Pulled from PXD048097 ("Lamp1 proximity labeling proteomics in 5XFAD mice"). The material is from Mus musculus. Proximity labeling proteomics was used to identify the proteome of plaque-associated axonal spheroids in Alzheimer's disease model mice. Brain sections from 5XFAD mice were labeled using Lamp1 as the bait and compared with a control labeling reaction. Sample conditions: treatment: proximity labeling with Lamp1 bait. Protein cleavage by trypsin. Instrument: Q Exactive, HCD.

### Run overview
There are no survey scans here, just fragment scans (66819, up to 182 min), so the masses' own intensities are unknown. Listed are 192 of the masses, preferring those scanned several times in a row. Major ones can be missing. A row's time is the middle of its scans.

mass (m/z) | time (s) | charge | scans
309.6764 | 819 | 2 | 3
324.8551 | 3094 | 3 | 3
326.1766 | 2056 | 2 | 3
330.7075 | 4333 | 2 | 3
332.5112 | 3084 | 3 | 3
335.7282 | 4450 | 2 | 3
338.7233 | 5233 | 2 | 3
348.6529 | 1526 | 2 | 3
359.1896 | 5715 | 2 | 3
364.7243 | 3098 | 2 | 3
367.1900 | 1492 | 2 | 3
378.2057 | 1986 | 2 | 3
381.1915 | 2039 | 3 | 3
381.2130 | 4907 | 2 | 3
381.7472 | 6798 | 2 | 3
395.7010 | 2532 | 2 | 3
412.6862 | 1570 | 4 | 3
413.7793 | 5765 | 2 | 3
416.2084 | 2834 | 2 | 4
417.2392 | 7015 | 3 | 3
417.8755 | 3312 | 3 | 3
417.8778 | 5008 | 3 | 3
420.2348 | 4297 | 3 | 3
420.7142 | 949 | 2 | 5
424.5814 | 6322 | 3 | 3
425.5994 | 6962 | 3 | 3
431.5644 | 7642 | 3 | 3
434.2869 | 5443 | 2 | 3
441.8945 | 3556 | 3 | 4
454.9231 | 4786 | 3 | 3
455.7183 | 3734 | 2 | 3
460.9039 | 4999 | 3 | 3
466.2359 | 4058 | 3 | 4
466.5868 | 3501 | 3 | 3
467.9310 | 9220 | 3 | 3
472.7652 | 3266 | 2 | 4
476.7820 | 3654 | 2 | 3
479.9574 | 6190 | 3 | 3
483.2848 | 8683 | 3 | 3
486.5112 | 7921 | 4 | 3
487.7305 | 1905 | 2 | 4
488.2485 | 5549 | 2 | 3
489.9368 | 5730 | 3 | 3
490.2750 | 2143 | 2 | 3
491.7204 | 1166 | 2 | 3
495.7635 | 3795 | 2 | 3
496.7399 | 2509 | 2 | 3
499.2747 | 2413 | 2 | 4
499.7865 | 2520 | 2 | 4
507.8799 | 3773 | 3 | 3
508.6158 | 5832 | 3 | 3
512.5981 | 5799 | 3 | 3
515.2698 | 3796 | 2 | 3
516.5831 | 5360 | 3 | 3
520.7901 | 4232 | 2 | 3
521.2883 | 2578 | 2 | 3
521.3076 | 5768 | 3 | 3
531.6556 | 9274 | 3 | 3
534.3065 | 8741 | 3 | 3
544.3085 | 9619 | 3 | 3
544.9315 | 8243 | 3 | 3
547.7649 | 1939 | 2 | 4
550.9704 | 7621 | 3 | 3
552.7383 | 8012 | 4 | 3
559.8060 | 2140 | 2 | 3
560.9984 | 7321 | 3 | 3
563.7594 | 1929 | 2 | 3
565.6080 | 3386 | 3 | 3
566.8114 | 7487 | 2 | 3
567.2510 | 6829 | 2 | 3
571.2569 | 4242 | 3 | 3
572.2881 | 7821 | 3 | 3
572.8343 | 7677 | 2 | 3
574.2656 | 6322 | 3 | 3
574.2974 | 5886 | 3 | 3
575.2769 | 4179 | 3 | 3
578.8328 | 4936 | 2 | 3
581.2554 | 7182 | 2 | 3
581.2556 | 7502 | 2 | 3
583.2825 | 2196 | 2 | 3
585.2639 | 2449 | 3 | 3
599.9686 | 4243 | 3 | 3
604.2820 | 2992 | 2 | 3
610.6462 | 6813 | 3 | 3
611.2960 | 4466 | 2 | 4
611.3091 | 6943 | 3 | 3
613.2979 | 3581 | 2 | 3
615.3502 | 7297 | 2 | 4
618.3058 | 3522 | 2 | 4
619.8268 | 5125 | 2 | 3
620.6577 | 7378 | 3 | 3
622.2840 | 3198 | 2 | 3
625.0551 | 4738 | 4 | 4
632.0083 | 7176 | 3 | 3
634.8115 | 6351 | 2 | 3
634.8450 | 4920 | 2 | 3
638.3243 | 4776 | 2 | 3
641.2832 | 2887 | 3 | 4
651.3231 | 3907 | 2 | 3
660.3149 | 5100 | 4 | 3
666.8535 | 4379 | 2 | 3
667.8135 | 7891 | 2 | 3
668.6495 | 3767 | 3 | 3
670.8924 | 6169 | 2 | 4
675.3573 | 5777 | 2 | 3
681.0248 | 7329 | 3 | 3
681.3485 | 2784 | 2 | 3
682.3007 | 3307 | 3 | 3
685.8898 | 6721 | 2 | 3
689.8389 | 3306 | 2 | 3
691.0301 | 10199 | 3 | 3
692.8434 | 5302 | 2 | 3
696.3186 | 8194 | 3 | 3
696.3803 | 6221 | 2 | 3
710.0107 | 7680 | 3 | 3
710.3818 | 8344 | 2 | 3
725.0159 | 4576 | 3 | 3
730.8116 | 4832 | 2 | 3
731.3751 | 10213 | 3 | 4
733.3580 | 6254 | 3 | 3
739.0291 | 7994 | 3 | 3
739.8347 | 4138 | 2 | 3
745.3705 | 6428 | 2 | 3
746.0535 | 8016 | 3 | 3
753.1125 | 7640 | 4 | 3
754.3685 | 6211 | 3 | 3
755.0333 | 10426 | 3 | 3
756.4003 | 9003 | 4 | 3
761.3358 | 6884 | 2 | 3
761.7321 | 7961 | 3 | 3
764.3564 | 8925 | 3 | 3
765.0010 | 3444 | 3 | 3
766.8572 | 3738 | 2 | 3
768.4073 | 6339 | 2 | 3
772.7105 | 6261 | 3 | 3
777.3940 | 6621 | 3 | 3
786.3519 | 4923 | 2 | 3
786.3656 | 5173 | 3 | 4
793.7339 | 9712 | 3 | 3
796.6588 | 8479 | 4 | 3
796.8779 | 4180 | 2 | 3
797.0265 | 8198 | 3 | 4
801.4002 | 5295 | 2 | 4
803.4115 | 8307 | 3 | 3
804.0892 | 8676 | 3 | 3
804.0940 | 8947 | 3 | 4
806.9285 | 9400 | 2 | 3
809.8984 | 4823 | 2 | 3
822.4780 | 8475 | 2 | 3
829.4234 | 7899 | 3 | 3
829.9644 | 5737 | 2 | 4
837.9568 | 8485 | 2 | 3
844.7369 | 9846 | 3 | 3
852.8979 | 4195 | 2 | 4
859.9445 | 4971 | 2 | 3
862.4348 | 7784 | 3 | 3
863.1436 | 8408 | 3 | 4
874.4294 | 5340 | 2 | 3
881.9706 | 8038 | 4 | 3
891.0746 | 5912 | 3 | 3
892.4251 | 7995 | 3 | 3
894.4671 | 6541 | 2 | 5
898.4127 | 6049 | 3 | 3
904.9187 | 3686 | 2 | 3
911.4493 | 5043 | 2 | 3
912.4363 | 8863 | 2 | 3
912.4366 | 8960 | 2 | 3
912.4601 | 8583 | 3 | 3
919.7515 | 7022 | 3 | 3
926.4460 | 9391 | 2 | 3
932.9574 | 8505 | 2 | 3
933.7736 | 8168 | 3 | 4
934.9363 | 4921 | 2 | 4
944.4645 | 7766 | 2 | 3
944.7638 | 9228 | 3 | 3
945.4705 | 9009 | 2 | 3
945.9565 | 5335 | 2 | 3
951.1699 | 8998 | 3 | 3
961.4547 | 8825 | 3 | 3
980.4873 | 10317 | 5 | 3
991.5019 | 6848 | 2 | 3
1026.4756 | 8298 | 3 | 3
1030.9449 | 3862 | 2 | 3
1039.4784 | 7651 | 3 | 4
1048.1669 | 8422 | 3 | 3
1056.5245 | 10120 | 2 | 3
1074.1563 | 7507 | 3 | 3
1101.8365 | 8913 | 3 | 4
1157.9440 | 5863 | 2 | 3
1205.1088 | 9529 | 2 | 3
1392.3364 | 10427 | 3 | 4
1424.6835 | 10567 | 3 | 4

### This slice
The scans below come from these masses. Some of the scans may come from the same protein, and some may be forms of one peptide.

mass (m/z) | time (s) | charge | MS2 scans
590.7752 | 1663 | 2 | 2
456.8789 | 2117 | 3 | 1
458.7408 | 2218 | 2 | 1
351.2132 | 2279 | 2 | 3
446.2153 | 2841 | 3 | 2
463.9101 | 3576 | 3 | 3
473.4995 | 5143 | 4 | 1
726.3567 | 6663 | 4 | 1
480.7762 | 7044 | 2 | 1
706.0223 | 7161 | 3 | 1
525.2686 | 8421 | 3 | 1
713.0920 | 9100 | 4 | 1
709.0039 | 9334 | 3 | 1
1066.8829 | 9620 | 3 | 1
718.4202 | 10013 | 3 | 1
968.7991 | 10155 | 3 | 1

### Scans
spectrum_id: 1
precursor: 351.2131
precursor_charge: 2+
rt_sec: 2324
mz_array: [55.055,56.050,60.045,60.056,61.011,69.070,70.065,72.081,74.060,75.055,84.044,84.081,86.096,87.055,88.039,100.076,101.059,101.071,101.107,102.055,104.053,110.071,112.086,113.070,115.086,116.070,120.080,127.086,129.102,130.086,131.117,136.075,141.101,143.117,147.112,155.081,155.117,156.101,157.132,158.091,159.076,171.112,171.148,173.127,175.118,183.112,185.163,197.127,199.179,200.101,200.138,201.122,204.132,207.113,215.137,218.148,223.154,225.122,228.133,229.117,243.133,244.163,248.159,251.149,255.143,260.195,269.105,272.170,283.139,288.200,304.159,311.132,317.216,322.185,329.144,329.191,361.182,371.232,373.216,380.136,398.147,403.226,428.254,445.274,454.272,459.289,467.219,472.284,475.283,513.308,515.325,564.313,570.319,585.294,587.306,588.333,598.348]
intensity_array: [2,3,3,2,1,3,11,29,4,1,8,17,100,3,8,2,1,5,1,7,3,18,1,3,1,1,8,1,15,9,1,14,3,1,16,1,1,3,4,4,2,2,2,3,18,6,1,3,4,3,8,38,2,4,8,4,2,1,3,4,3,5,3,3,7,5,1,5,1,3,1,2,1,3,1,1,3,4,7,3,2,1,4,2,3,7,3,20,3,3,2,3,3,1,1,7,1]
Best candidate: SLGPVTK 60%; another sequence or form 40%
Source protein: Uncharacterized protein (Rspry1, Q3T9K3), if the peptide is right
Peaks accounted for: 60.045 -> a1; 70.065 -> P immonium; 72.081 -> V immonium; 74.060 -> T immonium; 84.081 -> K-NH3 immonium; 86.096 -> L/I immonium; 101.107 -> K immonium; 129.102 -> y1-H2O; 130.086 -> y1-NH3; 147.112 -> y1; 173.127 -> a2; 183.112 -> b2-H2O; 201.122 -> b2; 248.159 -> y2; 454.272 -> b5

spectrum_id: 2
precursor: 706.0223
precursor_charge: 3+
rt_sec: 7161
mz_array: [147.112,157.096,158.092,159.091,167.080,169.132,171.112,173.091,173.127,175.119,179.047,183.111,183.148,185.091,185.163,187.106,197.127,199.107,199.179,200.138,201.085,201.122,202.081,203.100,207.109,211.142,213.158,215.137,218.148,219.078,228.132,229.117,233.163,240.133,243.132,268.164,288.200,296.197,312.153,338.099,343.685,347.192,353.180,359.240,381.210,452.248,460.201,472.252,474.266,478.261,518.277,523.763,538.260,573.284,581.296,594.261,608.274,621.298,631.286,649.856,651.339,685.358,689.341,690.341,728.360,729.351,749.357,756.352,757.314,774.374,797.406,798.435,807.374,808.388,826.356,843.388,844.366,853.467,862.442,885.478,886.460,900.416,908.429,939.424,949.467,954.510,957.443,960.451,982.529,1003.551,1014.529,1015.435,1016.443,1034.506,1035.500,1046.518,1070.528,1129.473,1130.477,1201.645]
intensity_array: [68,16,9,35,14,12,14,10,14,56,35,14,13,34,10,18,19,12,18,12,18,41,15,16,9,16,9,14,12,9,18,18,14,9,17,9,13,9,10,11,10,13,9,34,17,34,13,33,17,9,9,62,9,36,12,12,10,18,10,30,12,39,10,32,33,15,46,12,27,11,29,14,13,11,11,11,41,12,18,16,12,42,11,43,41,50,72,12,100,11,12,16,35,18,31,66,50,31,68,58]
Best candidate: SNSPAHYSLLPSLQM[Oxidation]DALR 99%
Source protein: Connector enhancer of kinase suppressor of ras 2 (Cnksr2, Q80YA9)
Peaks accounted for: 158.092 -> y1-NH3; 175.119 -> y1; 202.081 -> b2; 288.200 -> y2; 359.240 -> y3; 474.266 -> y4; 523.763 -> y9²⁺; 594.261 -> b6; 621.298 -> y5; 685.358 -> y6-CH4SO; 749.357 -> y6; 757.314 -> b7; 826.356 -> b8-H2O; 844.366 -> b8; 862.442 -> y7; 885.478 -> y8-CH4SO; 939.424 -> b9-H2O; 949.467 -> y8; 957.443 -> b9; 982.529 -> y9-CH4SO; 1046.518 -> y9; 1070.528 -> b10

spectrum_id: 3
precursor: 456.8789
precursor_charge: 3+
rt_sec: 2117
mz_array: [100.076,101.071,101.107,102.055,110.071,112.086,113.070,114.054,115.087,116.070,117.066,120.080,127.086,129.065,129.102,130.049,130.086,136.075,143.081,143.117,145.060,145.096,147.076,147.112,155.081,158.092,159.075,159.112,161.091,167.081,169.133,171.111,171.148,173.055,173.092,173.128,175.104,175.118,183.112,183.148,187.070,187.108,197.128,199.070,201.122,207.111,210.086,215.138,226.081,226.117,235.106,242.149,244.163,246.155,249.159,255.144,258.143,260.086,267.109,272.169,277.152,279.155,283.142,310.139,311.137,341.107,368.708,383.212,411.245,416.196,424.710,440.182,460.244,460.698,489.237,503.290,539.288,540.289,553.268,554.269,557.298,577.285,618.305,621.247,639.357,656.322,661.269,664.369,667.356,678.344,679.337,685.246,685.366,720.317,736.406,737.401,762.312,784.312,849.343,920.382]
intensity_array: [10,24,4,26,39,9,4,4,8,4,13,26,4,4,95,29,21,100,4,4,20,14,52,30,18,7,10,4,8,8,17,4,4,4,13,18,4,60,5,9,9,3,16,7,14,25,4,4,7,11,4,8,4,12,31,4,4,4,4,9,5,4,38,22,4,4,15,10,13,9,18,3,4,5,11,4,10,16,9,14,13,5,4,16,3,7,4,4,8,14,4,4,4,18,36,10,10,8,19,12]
Best candidate: YLATASTM[Dioxidation]DHAR 75%; another sequence or form 25%
Source protein: Isoform 4 of Myelin basic protein (Mbp, P04370-4) (or a close relative), if the peptide is right
Peaks accounted for: 110.071 -> H immonium; 112.086 -> R-NH3 immonium; 136.075 -> Y immonium; 158.092 -> y1-NH3; 175.118 -> y1; 246.155 -> y2; 249.159 -> a2; 277.152 -> b2; 383.212 -> y3; 460.698 -> y8²⁺; 661.269 -> y5; 762.312 -> y6; 849.343 -> y7; 920.382 -> y8

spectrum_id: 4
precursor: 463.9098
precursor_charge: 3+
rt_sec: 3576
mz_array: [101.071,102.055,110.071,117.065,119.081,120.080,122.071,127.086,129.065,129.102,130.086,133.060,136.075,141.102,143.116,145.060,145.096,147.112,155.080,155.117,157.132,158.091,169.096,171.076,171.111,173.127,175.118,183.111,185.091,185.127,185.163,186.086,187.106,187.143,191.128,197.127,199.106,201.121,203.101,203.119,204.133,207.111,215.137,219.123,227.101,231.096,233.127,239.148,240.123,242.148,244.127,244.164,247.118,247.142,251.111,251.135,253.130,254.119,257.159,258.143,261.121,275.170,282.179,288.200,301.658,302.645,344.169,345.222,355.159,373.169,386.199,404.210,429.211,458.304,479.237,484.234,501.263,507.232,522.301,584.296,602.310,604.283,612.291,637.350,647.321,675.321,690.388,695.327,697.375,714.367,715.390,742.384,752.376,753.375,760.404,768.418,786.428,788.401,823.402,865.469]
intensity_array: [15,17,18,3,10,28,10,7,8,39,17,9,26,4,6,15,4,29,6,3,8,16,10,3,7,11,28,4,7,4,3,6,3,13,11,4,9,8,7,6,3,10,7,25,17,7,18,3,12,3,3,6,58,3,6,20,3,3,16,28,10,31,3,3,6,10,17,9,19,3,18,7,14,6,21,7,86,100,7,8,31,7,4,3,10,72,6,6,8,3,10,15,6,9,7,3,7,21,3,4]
Best candidate: IEGSKSLAQS[Formyl]WR 30%; another sequence or form 70%
Source protein: Regulatory-associated protein of mTOR (Rptor, Q8K4Q0), if the peptide is right
Peaks accounted for: 101.071 -> Q immonium; 102.055 -> E immonium; 158.091 -> y1-NH3; 175.118 -> y1; 215.137 -> a2; 258.143 -> b5²⁺; 301.658 -> b6²⁺; 302.645 -> y4²⁺; 344.169 -> y2-NH3; 386.199 -> y6-NH3²⁺; 429.211 -> y7-H2O²⁺; 584.296 -> b6-H2O; 602.310 -> b6; 604.283 -> y4; 675.321 -> y5; 697.375 -> b7-H2O; 715.390 -> b7; 768.418 -> b8-H2O; 786.428 -> b8; 788.401 -> y6

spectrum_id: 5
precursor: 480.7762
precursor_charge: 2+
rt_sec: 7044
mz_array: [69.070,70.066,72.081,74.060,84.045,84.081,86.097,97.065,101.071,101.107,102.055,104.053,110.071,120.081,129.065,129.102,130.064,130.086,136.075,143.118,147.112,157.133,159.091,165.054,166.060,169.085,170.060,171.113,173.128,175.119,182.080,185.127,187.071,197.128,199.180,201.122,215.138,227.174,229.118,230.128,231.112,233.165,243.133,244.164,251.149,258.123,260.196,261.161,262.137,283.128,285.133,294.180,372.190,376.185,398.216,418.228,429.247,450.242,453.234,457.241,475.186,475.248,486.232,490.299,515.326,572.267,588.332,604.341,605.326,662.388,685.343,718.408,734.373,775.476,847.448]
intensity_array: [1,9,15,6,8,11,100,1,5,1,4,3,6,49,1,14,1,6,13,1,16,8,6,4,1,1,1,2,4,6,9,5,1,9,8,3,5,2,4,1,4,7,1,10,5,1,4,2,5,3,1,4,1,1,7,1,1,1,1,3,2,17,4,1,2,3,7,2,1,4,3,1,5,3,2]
Best candidate: LLMDIDLK 98%
Source protein: Intermembrane lipid transfer protein VPS13C (Vps13c, Q8BX70)
Peaks accounted for: 84.081 -> K-NH3 immonium; 86.097 -> L/I immonium; 101.107 -> K immonium; 104.053 -> M immonium; 129.102 -> y1-H2O; 130.086 -> y1-NH3; 147.112 -> y1; 199.180 -> a2; 227.174 -> b2; 260.196 -> y2; 475.186 -> internal-MDID; 734.373 -> y6; 847.448 -> y7

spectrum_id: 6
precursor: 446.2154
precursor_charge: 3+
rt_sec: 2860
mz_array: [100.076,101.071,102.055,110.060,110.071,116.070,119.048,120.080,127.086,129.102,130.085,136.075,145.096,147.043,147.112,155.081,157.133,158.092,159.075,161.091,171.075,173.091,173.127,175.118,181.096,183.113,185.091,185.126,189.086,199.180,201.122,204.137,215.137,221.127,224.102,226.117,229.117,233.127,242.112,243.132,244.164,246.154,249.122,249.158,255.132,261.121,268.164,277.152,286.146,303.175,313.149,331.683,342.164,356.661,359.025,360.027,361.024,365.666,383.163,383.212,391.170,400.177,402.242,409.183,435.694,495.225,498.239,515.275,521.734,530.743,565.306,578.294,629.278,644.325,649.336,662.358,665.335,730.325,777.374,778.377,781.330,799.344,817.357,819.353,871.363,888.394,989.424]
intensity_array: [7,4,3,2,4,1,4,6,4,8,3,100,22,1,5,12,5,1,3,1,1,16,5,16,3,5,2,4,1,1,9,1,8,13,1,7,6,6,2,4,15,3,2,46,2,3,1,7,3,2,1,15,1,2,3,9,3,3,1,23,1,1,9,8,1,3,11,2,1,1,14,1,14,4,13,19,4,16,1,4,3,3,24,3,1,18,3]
Best candidate: YLATASTMDHAR 99%
Source protein: Isoform 4 of Myelin basic protein (Mbp, P04370-4) (or a close relative)
Peaks accounted for: 110.071 -> H immonium; 136.075 -> Y immonium; 145.096 -> internal-AT-CO; 155.081 -> internal-AT-H2O; 157.133 -> internal-LA-CO; 158.092 -> y1-NH3; 159.075 -> internal-AS; 161.091 -> internal-ST-CO; 171.075 -> internal-ST-H2O; 173.091 -> internal-AT; 175.118 -> y1; 185.126 -> internal-LA; 189.086 -> internal-ST; 246.154 -> y2; 249.158 -> a2; 277.152 -> b2; 356.661 -> y6-H2O²⁺; 365.666 -> y6²⁺; 383.212 -> y3; 400.177 -> y7-H2O²⁺; 409.183 -> y7²⁺; 435.694 -> y8-H2O²⁺; 495.225 -> y9²⁺; 498.239 -> y4; 521.734 -> y10-H2O²⁺; 530.743 -> y10²⁺; 629.278 -> y5; 730.325 -> y6; 799.344 -> y7-H2O; 817.357 -> y7; 871.363 -> y8-NH3; 888.394 -> y8

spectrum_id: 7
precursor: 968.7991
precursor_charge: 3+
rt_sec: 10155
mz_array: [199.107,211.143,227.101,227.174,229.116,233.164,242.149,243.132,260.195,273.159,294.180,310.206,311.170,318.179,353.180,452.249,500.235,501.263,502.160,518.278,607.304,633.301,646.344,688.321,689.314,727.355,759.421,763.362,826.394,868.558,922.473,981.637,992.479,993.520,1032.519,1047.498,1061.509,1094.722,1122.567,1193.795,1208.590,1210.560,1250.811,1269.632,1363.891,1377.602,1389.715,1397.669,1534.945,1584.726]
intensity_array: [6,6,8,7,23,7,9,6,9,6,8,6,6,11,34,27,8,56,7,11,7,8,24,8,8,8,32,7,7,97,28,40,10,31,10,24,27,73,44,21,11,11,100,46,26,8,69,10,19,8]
Best candidate: GFLAIDGFTQYLLSPEC[Carbamidomethyl]DIFDPEQK selected as M+1 60%; another sequence or form 40%
Source protein: Inactive phospholipase C-like protein 1 (Plcl1, Q3USB7), if the peptide is right
Peaks accounted for: 318.179 -> b3; 501.263 -> y4; 689.314 -> y11²⁺; 763.362 -> y6; 922.473 -> b9; 1032.519 -> b10-H2O; 1377.602 -> y11

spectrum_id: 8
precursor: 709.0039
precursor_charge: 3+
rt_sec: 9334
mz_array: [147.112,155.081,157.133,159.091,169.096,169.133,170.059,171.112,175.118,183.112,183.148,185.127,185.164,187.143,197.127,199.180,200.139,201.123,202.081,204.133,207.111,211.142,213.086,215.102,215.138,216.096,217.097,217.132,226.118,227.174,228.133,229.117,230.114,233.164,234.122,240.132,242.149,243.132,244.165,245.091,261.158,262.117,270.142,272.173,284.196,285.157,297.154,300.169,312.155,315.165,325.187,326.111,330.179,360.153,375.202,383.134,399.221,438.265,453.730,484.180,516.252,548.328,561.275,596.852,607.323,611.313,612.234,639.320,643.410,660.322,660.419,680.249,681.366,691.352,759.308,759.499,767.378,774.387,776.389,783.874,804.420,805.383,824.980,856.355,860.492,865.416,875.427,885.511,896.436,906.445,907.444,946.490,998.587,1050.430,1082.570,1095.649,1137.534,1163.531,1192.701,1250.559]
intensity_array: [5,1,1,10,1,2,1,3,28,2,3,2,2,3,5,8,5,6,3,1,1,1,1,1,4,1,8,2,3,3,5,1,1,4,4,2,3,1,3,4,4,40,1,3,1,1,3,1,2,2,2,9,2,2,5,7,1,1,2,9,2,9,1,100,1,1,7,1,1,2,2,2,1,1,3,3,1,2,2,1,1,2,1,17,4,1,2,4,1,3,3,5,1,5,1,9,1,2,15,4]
Best candidate: FNIWGGSLSLGHPFGATGC[Trioxidation]R 90%
Source protein: Trifunctional enzyme subunit beta, mitochondrial (Hadhb, Q99JY0)
Peaks accounted for: 159.091 -> W immonium; 175.118 -> y1; 202.081 -> internal-GGS; 230.114 -> internal-GAT; 234.122 -> a2; 245.091 -> b2-NH3; 262.117 -> b2; 315.165 -> internal-GGSL; 326.111 -> y2; 375.202 -> b3; 383.134 -> y3; 484.180 -> y4; 561.275 -> b4; 612.234 -> y6; 759.308 -> y7; 856.355 -> y8; 875.427 -> b8; 1050.430 -> y10; 1163.531 -> y11; 1250.559 -> y12

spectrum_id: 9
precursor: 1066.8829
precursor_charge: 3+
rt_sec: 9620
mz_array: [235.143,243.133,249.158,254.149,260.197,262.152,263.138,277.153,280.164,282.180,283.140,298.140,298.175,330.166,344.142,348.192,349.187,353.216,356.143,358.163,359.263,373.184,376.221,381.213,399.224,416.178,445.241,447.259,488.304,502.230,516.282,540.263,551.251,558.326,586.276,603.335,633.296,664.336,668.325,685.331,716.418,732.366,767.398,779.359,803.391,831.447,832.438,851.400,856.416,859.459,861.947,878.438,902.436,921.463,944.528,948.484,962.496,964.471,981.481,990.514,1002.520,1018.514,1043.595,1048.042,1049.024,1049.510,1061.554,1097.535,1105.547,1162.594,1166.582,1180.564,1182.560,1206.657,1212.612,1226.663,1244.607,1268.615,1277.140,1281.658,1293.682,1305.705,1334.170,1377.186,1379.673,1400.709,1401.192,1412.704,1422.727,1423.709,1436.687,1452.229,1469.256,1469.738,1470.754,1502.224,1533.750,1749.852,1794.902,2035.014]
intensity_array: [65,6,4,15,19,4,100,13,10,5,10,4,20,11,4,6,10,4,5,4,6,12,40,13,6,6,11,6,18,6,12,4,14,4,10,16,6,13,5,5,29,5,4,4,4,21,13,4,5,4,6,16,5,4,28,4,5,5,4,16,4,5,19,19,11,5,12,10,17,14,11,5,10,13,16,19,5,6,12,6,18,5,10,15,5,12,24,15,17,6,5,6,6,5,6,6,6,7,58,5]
Best candidate: VYLASLETLDNGKPFQESYVLDLDEVIK 99%
Source protein: Aldehyde dehydrogenase X, mitochondrial (Aldh1b1, Q9CZS1)
Peaks accounted for: 235.143 -> a2; 243.133 -> internal-LE; 249.158 -> internal-YL-CO; 260.197 -> y2; 263.138 -> b2; 277.153 -> internal-YL; 330.166 -> internal-SLE; 344.142 -> internal-DLD; 348.192 -> internal-YLA; 359.263 -> y3; 373.184 -> internal-PFQ; 376.221 -> b3; 447.259 -> b4; 488.304 -> y4; 502.230 -> internal-PFQE; 516.282 -> b5-H2O; 603.335 -> y5; 716.418 -> y6; 831.447 -> y7; 859.459 -> b8-H2O; 944.528 -> y8; 990.514 -> y17²⁺; 1043.595 -> y9; 1206.657 -> y10; 1293.682 -> y11; 1422.727 -> y12; 1533.750 -> y13-NH3; 1794.902 -> y15

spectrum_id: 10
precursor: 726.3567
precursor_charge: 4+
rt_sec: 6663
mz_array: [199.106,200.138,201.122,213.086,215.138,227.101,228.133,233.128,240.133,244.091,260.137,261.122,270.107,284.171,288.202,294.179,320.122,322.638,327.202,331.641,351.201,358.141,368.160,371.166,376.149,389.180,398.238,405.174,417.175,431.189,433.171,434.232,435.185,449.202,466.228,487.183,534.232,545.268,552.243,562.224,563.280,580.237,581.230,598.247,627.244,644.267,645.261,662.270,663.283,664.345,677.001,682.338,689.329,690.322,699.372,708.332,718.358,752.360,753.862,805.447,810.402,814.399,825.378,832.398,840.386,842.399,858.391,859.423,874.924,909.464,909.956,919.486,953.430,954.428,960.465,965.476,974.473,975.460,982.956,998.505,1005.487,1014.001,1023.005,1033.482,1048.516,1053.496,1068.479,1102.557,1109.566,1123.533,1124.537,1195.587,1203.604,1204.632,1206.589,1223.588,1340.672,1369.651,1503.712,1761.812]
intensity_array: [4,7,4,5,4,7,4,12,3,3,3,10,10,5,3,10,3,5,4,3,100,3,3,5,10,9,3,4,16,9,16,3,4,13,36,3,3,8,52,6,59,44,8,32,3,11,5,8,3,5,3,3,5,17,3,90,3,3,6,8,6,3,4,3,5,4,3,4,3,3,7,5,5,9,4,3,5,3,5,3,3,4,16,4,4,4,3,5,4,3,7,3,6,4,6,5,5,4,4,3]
Best candidate: QDIM[Oxidation]GTPVPETTLYHTFQQSSLQHK 90%
Source protein: Connector enhancer of kinase suppressor of ras 2 (Cnksr2, Q80YA9)
Peaks accounted for: 244.091 -> b2; 284.171 -> y2; 487.183 -> b4-NH3; 644.267 -> b6-H2O; 645.261 -> b6-NH3; 662.270 -> b6; 682.338 -> y17³⁺; 699.372 -> y6; 752.360 -> y12²⁺; 810.402 -> y7-NH3; 840.386 -> b8-H2O; 858.391 -> b8; 859.423 -> y14²⁺; 909.956 -> y15²⁺; 965.476 -> y16-H2O²⁺; 974.473 -> b17²⁺; 1014.001 -> y17-H2O²⁺; 1023.005 -> y17²⁺; 1102.557 -> y9; 1203.604 -> y10; 1340.672 -> y11; 1369.651 -> b24-H2O²⁺; 1503.712 -> y12
Likely interfering peptide: ITSEELHYFVQNHFTSAR [z=3] - 215.138 -> b2; 434.232 -> y4; 718.358 -> y6; 832.398 -> y7; 960.465 -> y8; 1206.589 -> y10

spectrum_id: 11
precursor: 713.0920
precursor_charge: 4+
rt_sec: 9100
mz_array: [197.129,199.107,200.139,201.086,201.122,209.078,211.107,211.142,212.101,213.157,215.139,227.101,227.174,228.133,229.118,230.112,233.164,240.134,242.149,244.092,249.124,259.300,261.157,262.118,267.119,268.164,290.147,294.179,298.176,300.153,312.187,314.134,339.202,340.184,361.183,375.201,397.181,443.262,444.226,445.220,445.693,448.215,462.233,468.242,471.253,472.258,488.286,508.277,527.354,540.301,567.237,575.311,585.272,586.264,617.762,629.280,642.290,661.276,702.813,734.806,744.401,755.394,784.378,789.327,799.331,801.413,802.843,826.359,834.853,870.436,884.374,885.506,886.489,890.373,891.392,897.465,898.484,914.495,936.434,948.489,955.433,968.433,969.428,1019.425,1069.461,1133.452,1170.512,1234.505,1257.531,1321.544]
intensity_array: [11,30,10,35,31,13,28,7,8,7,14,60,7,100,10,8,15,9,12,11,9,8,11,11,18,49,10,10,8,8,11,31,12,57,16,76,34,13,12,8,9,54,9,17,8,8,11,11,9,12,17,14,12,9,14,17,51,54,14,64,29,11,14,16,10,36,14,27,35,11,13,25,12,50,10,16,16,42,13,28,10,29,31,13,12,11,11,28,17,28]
Best candidate: LNFLSPELPAVAEFSTNETM[Oxidation]GHSADR 99%
Source protein: Trifunctional enzyme subunit beta, mitochondrial (Hadhb, Q99JY0)
Peaks accounted for: 199.107 -> internal-PE-CO; 200.139 -> a2; 201.086 -> internal-AE; 201.122 -> internal-LS; 211.107 -> b2-NH3; 211.142 -> internal-LP; 227.101 -> internal-PE; 228.133 -> b2; 233.164 -> internal-FL-CO; 242.149 -> internal-AVA; 244.092 -> internal-NE; 261.157 -> internal-FL; 262.118 -> internal-NF; 268.164 -> internal-PAV; 290.147 -> y2; 298.176 -> internal-LSP; 300.153 -> internal-VAE; 314.134 -> internal-SPE; 339.202 -> internal-PAVA; 340.184 -> internal-PEL; 361.183 -> y3; 375.201 -> b3; 445.693 -> y8²⁺; 448.215 -> y4; 462.233 -> internal-NFLS; 468.242 -> internal-PAVAE; 471.253 -> b4-NH3; 488.286 -> b4; 508.277 -> internal-PELPA; 567.237 -> y10²⁺; 575.311 -> b5; 585.272 -> y5; 617.762 -> y11²⁺; 629.280 -> y12-CH4SO²⁺; 642.290 -> y6; 661.276 -> y12²⁺; 702.813 -> y13-CH4SO²⁺; 734.806 -> y13²⁺; 784.378 -> b7-NH3; 789.327 -> y7; 799.331 -> y14²⁺; 801.413 -> b7; 834.853 -> y15²⁺; 884.374 -> y16²⁺; 890.373 -> y8; 897.465 -> b8-NH3; 914.495 -> b8; 936.434 -> y18-CH4SO²⁺; 968.433 -> y18²⁺; 1019.425 -> y9; 1069.461 -> y10-CH4SO; 1133.452 -> y10; 1170.512 -> y11-CH4SO; 1234.505 -> y11; 1321.544 -> y12

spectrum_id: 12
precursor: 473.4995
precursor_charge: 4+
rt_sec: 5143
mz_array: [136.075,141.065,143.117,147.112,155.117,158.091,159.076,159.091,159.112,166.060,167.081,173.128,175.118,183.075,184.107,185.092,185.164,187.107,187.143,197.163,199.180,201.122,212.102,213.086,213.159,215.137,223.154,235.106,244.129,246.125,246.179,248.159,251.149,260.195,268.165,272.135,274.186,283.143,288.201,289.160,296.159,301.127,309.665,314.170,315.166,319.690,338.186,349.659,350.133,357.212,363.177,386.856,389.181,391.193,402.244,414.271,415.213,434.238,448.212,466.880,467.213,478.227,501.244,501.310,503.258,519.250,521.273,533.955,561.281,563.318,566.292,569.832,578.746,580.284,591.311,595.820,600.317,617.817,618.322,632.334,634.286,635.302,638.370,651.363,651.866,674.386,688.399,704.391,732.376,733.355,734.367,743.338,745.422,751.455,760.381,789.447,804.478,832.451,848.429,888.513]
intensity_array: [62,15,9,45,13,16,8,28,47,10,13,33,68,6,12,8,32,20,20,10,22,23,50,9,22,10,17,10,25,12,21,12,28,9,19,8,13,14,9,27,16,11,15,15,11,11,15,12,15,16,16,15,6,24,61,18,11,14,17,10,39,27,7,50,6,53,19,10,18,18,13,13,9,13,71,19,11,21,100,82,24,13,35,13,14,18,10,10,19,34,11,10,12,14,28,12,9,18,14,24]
Best candidate: M[Oxidation]GAQSVYHLHIHVLGGR 99%
Source protein: Adenosine 5'-monophosphoramidase HINT2 (Hint2, Q9D0S9)
Peaks accounted for: 136.075 -> Y immonium; 141.065 -> b2-CH4SO; 158.091 -> y1-NH3; 175.118 -> y1; 212.102 -> b3-CH4SO; 272.135 -> y3-NH3; 289.160 -> y3; 319.690 -> y6²⁺; 402.244 -> y4; 501.310 -> y5; 569.832 -> y10²⁺; 638.370 -> y6; 651.363 -> y11²⁺; 651.866 -> y11²⁺ 13C; 751.455 -> y7; 888.513 -> y8

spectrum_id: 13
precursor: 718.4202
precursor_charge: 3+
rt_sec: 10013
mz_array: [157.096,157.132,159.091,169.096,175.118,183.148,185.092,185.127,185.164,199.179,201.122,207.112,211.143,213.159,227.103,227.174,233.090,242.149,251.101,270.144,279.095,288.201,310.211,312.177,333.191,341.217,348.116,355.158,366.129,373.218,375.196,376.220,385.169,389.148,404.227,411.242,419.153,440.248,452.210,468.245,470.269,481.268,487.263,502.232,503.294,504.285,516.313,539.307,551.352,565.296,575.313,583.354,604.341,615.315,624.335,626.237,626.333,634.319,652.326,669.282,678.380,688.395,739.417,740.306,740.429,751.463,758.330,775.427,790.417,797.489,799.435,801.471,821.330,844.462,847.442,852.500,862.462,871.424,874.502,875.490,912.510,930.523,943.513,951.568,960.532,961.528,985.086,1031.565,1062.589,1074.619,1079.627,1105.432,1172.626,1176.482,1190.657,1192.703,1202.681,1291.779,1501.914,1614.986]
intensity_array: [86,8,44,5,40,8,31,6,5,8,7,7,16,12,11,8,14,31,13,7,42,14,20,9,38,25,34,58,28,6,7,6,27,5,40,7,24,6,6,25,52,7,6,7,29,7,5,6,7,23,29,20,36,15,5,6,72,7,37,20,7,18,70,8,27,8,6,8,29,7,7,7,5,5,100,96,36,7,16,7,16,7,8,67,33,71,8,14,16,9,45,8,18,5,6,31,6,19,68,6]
Best candidate: SPPEQLPIVLQVLLSQVHR 99%
Source protein: Regulatory-associated protein of mTOR (Rptor, Q8K4Q0)
Peaks accounted for: 157.096 -> a2; 175.118 -> y1; 183.148 -> internal-LP-CO; 185.092 -> b2; 185.164 -> internal-IV-CO; 199.179 -> internal-LL-CO; 201.122 -> internal-LS; 211.143 -> internal-LP; 213.159 -> internal-IV; 227.103 -> internal-PE; 227.174 -> internal-LL; 242.149 -> internal-QL; 310.211 -> internal-PIV; 312.177 -> y2; 341.217 -> internal-VLQ; 355.158 -> internal-PEQ; 411.242 -> y3; 452.210 -> internal-PPEQ; 468.245 -> internal-PEQL; 539.307 -> y4; 551.352 -> internal-PIVLQ; 565.296 -> internal-PPEQL; 624.335 -> a6; 626.333 -> y5; 634.319 -> b6-H2O; 652.326 -> b6; 678.380 -> internal-PEQLPI; 739.417 -> y6; 751.463 -> y13²⁺; 852.500 -> y7; 862.462 -> b8; 943.513 -> b9-H2O; 951.568 -> y8; 961.528 -> b9; 985.086 -> y17²⁺; 1062.589 -> y9-NH3; 1074.619 -> b10; 1079.627 -> y9; 1192.703 -> y10; 1202.681 -> b11; 1291.779 -> y11; 1501.914 -> y13; 1614.986 -> y14
Likely interfering peptide: YDSAPATDGSGTALGWTVAWK [z=3] - 279.095 -> b2; 333.191 -> y2; 366.129 -> b3; 404.227 -> y3; 503.294 -> y4; 604.341 -> y5; 790.417 -> y6; 821.330 -> b8; 847.442 -> y7; 960.532 -> y8; 1031.565 -> y9

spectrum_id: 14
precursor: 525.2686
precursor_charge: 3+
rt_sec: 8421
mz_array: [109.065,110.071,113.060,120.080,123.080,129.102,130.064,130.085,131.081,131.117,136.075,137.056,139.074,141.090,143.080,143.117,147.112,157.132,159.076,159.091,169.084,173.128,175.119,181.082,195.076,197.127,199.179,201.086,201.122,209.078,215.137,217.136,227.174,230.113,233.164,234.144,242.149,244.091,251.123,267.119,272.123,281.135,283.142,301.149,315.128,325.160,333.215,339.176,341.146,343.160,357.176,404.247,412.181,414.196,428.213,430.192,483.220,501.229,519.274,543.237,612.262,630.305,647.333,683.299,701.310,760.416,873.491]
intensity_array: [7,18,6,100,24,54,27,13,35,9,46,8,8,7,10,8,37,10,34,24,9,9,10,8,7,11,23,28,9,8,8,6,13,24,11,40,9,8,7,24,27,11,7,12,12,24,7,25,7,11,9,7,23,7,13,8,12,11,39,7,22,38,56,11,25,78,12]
Best candidate: SAAAEAEAILQDAVSK 90%
Source protein: Huntingtin-interacting protein 1-related protein (Hip1r, Q9JKY5)
Peaks accounted for: 109.065 -> y2-NH3²⁺; 129.102 -> y1-H2O; 130.085 -> y1-NH3; 131.081 -> a2; 143.080 -> internal-AA; 147.112 -> y1; 159.076 -> b2; 199.179 -> internal-IL-CO; 201.086 -> internal-AE; 227.174 -> internal-IL; 230.113 -> b3; 234.144 -> y2; 242.149 -> internal-LQ; 244.091 -> internal-QD; 272.123 -> internal-AAE; 283.142 -> b4-H2O; 301.149 -> b4; 315.128 -> internal-QDA; 333.215 -> y3; 343.160 -> internal-AAAE; 357.176 -> internal-LQD; 404.247 -> y4; 412.181 -> b5-H2O; 414.196 -> internal-QDAV; 428.213 -> internal-LQDA; 430.192 -> b5; 483.220 -> b6-H2O; 501.229 -> b6; 519.274 -> y5; 612.262 -> b7-H2O; 630.305 -> y6-NH3; 647.333 -> y6; 683.299 -> b8-H2O; 701.310 -> b8; 760.416 -> y7; 873.491 -> y8

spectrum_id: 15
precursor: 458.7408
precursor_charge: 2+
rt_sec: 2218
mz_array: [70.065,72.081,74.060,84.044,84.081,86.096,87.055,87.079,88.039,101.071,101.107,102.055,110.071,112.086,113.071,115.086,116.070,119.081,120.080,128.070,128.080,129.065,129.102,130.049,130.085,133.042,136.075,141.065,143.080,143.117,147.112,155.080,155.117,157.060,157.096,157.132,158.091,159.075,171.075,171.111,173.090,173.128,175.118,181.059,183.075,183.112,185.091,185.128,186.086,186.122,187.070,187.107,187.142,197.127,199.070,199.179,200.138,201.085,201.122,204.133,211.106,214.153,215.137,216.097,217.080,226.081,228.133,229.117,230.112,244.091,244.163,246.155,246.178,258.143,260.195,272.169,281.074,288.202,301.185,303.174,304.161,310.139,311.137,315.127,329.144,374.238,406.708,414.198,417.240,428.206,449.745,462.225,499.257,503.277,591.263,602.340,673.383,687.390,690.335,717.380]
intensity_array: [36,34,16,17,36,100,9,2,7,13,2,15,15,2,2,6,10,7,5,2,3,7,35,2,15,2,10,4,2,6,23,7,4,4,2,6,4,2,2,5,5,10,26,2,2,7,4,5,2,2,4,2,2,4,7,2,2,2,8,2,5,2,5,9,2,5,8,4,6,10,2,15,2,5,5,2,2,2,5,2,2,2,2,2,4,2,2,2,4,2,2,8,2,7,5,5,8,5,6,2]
Best candidate: NEAVENIK 99%
Source protein: Inactive phospholipase C-like protein 1 (Plcl1, Q3USB7)
Peaks accounted for: 72.081 -> V immonium; 84.044 -> E-H2O immonium; 84.081 -> K-NH3 immonium; 86.096 -> L/I immonium; 87.055 -> a1; 101.107 -> K immonium; 102.055 -> E immonium; 129.102 -> y1-H2O; 130.085 -> y1-NH3; 147.112 -> y1; 216.097 -> a2; 226.081 -> b2-H2O; 244.091 -> b2; 260.195 -> y2; 315.127 -> b3; 374.238 -> y3; 414.198 -> b4; 503.277 -> y4; 602.340 -> y5; 673.383 -> y6

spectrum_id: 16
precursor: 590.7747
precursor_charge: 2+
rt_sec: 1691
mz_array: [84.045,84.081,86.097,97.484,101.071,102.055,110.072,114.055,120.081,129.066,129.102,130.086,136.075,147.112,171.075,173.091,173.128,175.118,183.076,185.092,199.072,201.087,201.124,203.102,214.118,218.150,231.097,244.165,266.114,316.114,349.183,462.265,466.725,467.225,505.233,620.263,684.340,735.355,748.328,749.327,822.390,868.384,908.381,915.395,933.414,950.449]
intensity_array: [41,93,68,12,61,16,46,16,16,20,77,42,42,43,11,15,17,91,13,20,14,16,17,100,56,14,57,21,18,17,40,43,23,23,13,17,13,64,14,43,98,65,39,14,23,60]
Best candidate: TEQSGSELSSR 99%
Source protein: Huntingtin-interacting protein 1-related protein (Hip1r, Q9JKY5)
Peaks accounted for: 84.045 -> E-H2O immonium; 86.097 -> L/I immonium; 101.071 -> Q immonium; 102.055 -> E immonium; 173.128 -> internal-LS-CO; 175.118 -> y1; 201.124 -> internal-LS; 203.102 -> a2; 231.097 -> b2; 349.183 -> y3; 462.265 -> y4; 466.725 -> y9-H2O²⁺; 467.225 -> y9-H2O²⁺ 13C; 735.355 -> y7; 822.390 -> y8; 933.414 -> y9-NH3; 950.449 -> y9

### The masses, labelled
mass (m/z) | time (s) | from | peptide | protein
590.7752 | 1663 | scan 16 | TEQSGSELSSR | Hip1r
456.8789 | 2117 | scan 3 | YLATASTM[Dioxidation]DHAR (uncertain) | Mbp (or a close relative), if the peptide is right
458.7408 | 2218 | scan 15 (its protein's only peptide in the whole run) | NEAVENIK | Plcl1 (rests on one peptide)
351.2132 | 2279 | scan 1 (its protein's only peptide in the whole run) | SLGPVTK (uncertain) | Rspry1, if the peptide is right (rests on one peptide)
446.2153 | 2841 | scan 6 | YLATASTMDHAR | Mbp (or a close relative)
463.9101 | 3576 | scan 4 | IEGSKSLAQS[Formyl]WR (only a guess) | Rptor, if the peptide is right
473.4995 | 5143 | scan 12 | M[Oxidation]GAQSVYHLHIHVLGGR | Hint2
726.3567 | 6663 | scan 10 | QDIM[Oxidation]GTPVPETTLYHTFQQSSLQHK | Cnksr2
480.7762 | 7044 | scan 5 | LLMDIDLK | Vps13c
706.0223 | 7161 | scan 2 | SNSPAHYSLLPSLQM[Oxidation]DALR | Cnksr2
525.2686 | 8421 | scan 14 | SAAAEAEAILQDAVSK | Hip1r
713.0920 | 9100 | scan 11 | LNFLSPELPAVAEFSTNETM[Oxidation]GHSADR | Hadhb
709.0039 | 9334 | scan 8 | FNIWGGSLSLGHPFGATGC[Trioxidation]R | Hadhb
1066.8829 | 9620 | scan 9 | VYLASLETLDNGKPFQESYVLDLDEVIK | Aldh1b1
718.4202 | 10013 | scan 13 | SPPEQLPIVLQVLLSQVHR | Rptor
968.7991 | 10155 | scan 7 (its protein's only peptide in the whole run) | GFLAIDGFTQYLLSPEC[Carbamidomethyl]DIFDPEQK selected as M+1 (uncertain) | Plcl1, if the peptide is right (rests on one peptide)

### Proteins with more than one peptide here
- Scans 2 and 10: 2 peptides of Connector enhancer of kinase suppressor of ras 2 (Cnksr2, Q80YA9). These scans cover residues 503-546 of its 1032 residues.
- Scans 8 and 11: 2 peptides of Trifunctional enzyme subunit beta, mitochondrial (Hadhb, Q99JY0). These scans cover residues 205-230 and 418-437 of its 475 residues.
- Scans 14 and 16: 2 peptides of Huntingtin-interacting protein 1-related protein (Hip1r, Q9JKY5). These scans cover residues 538-548 and 626-641 of its 1068 residues.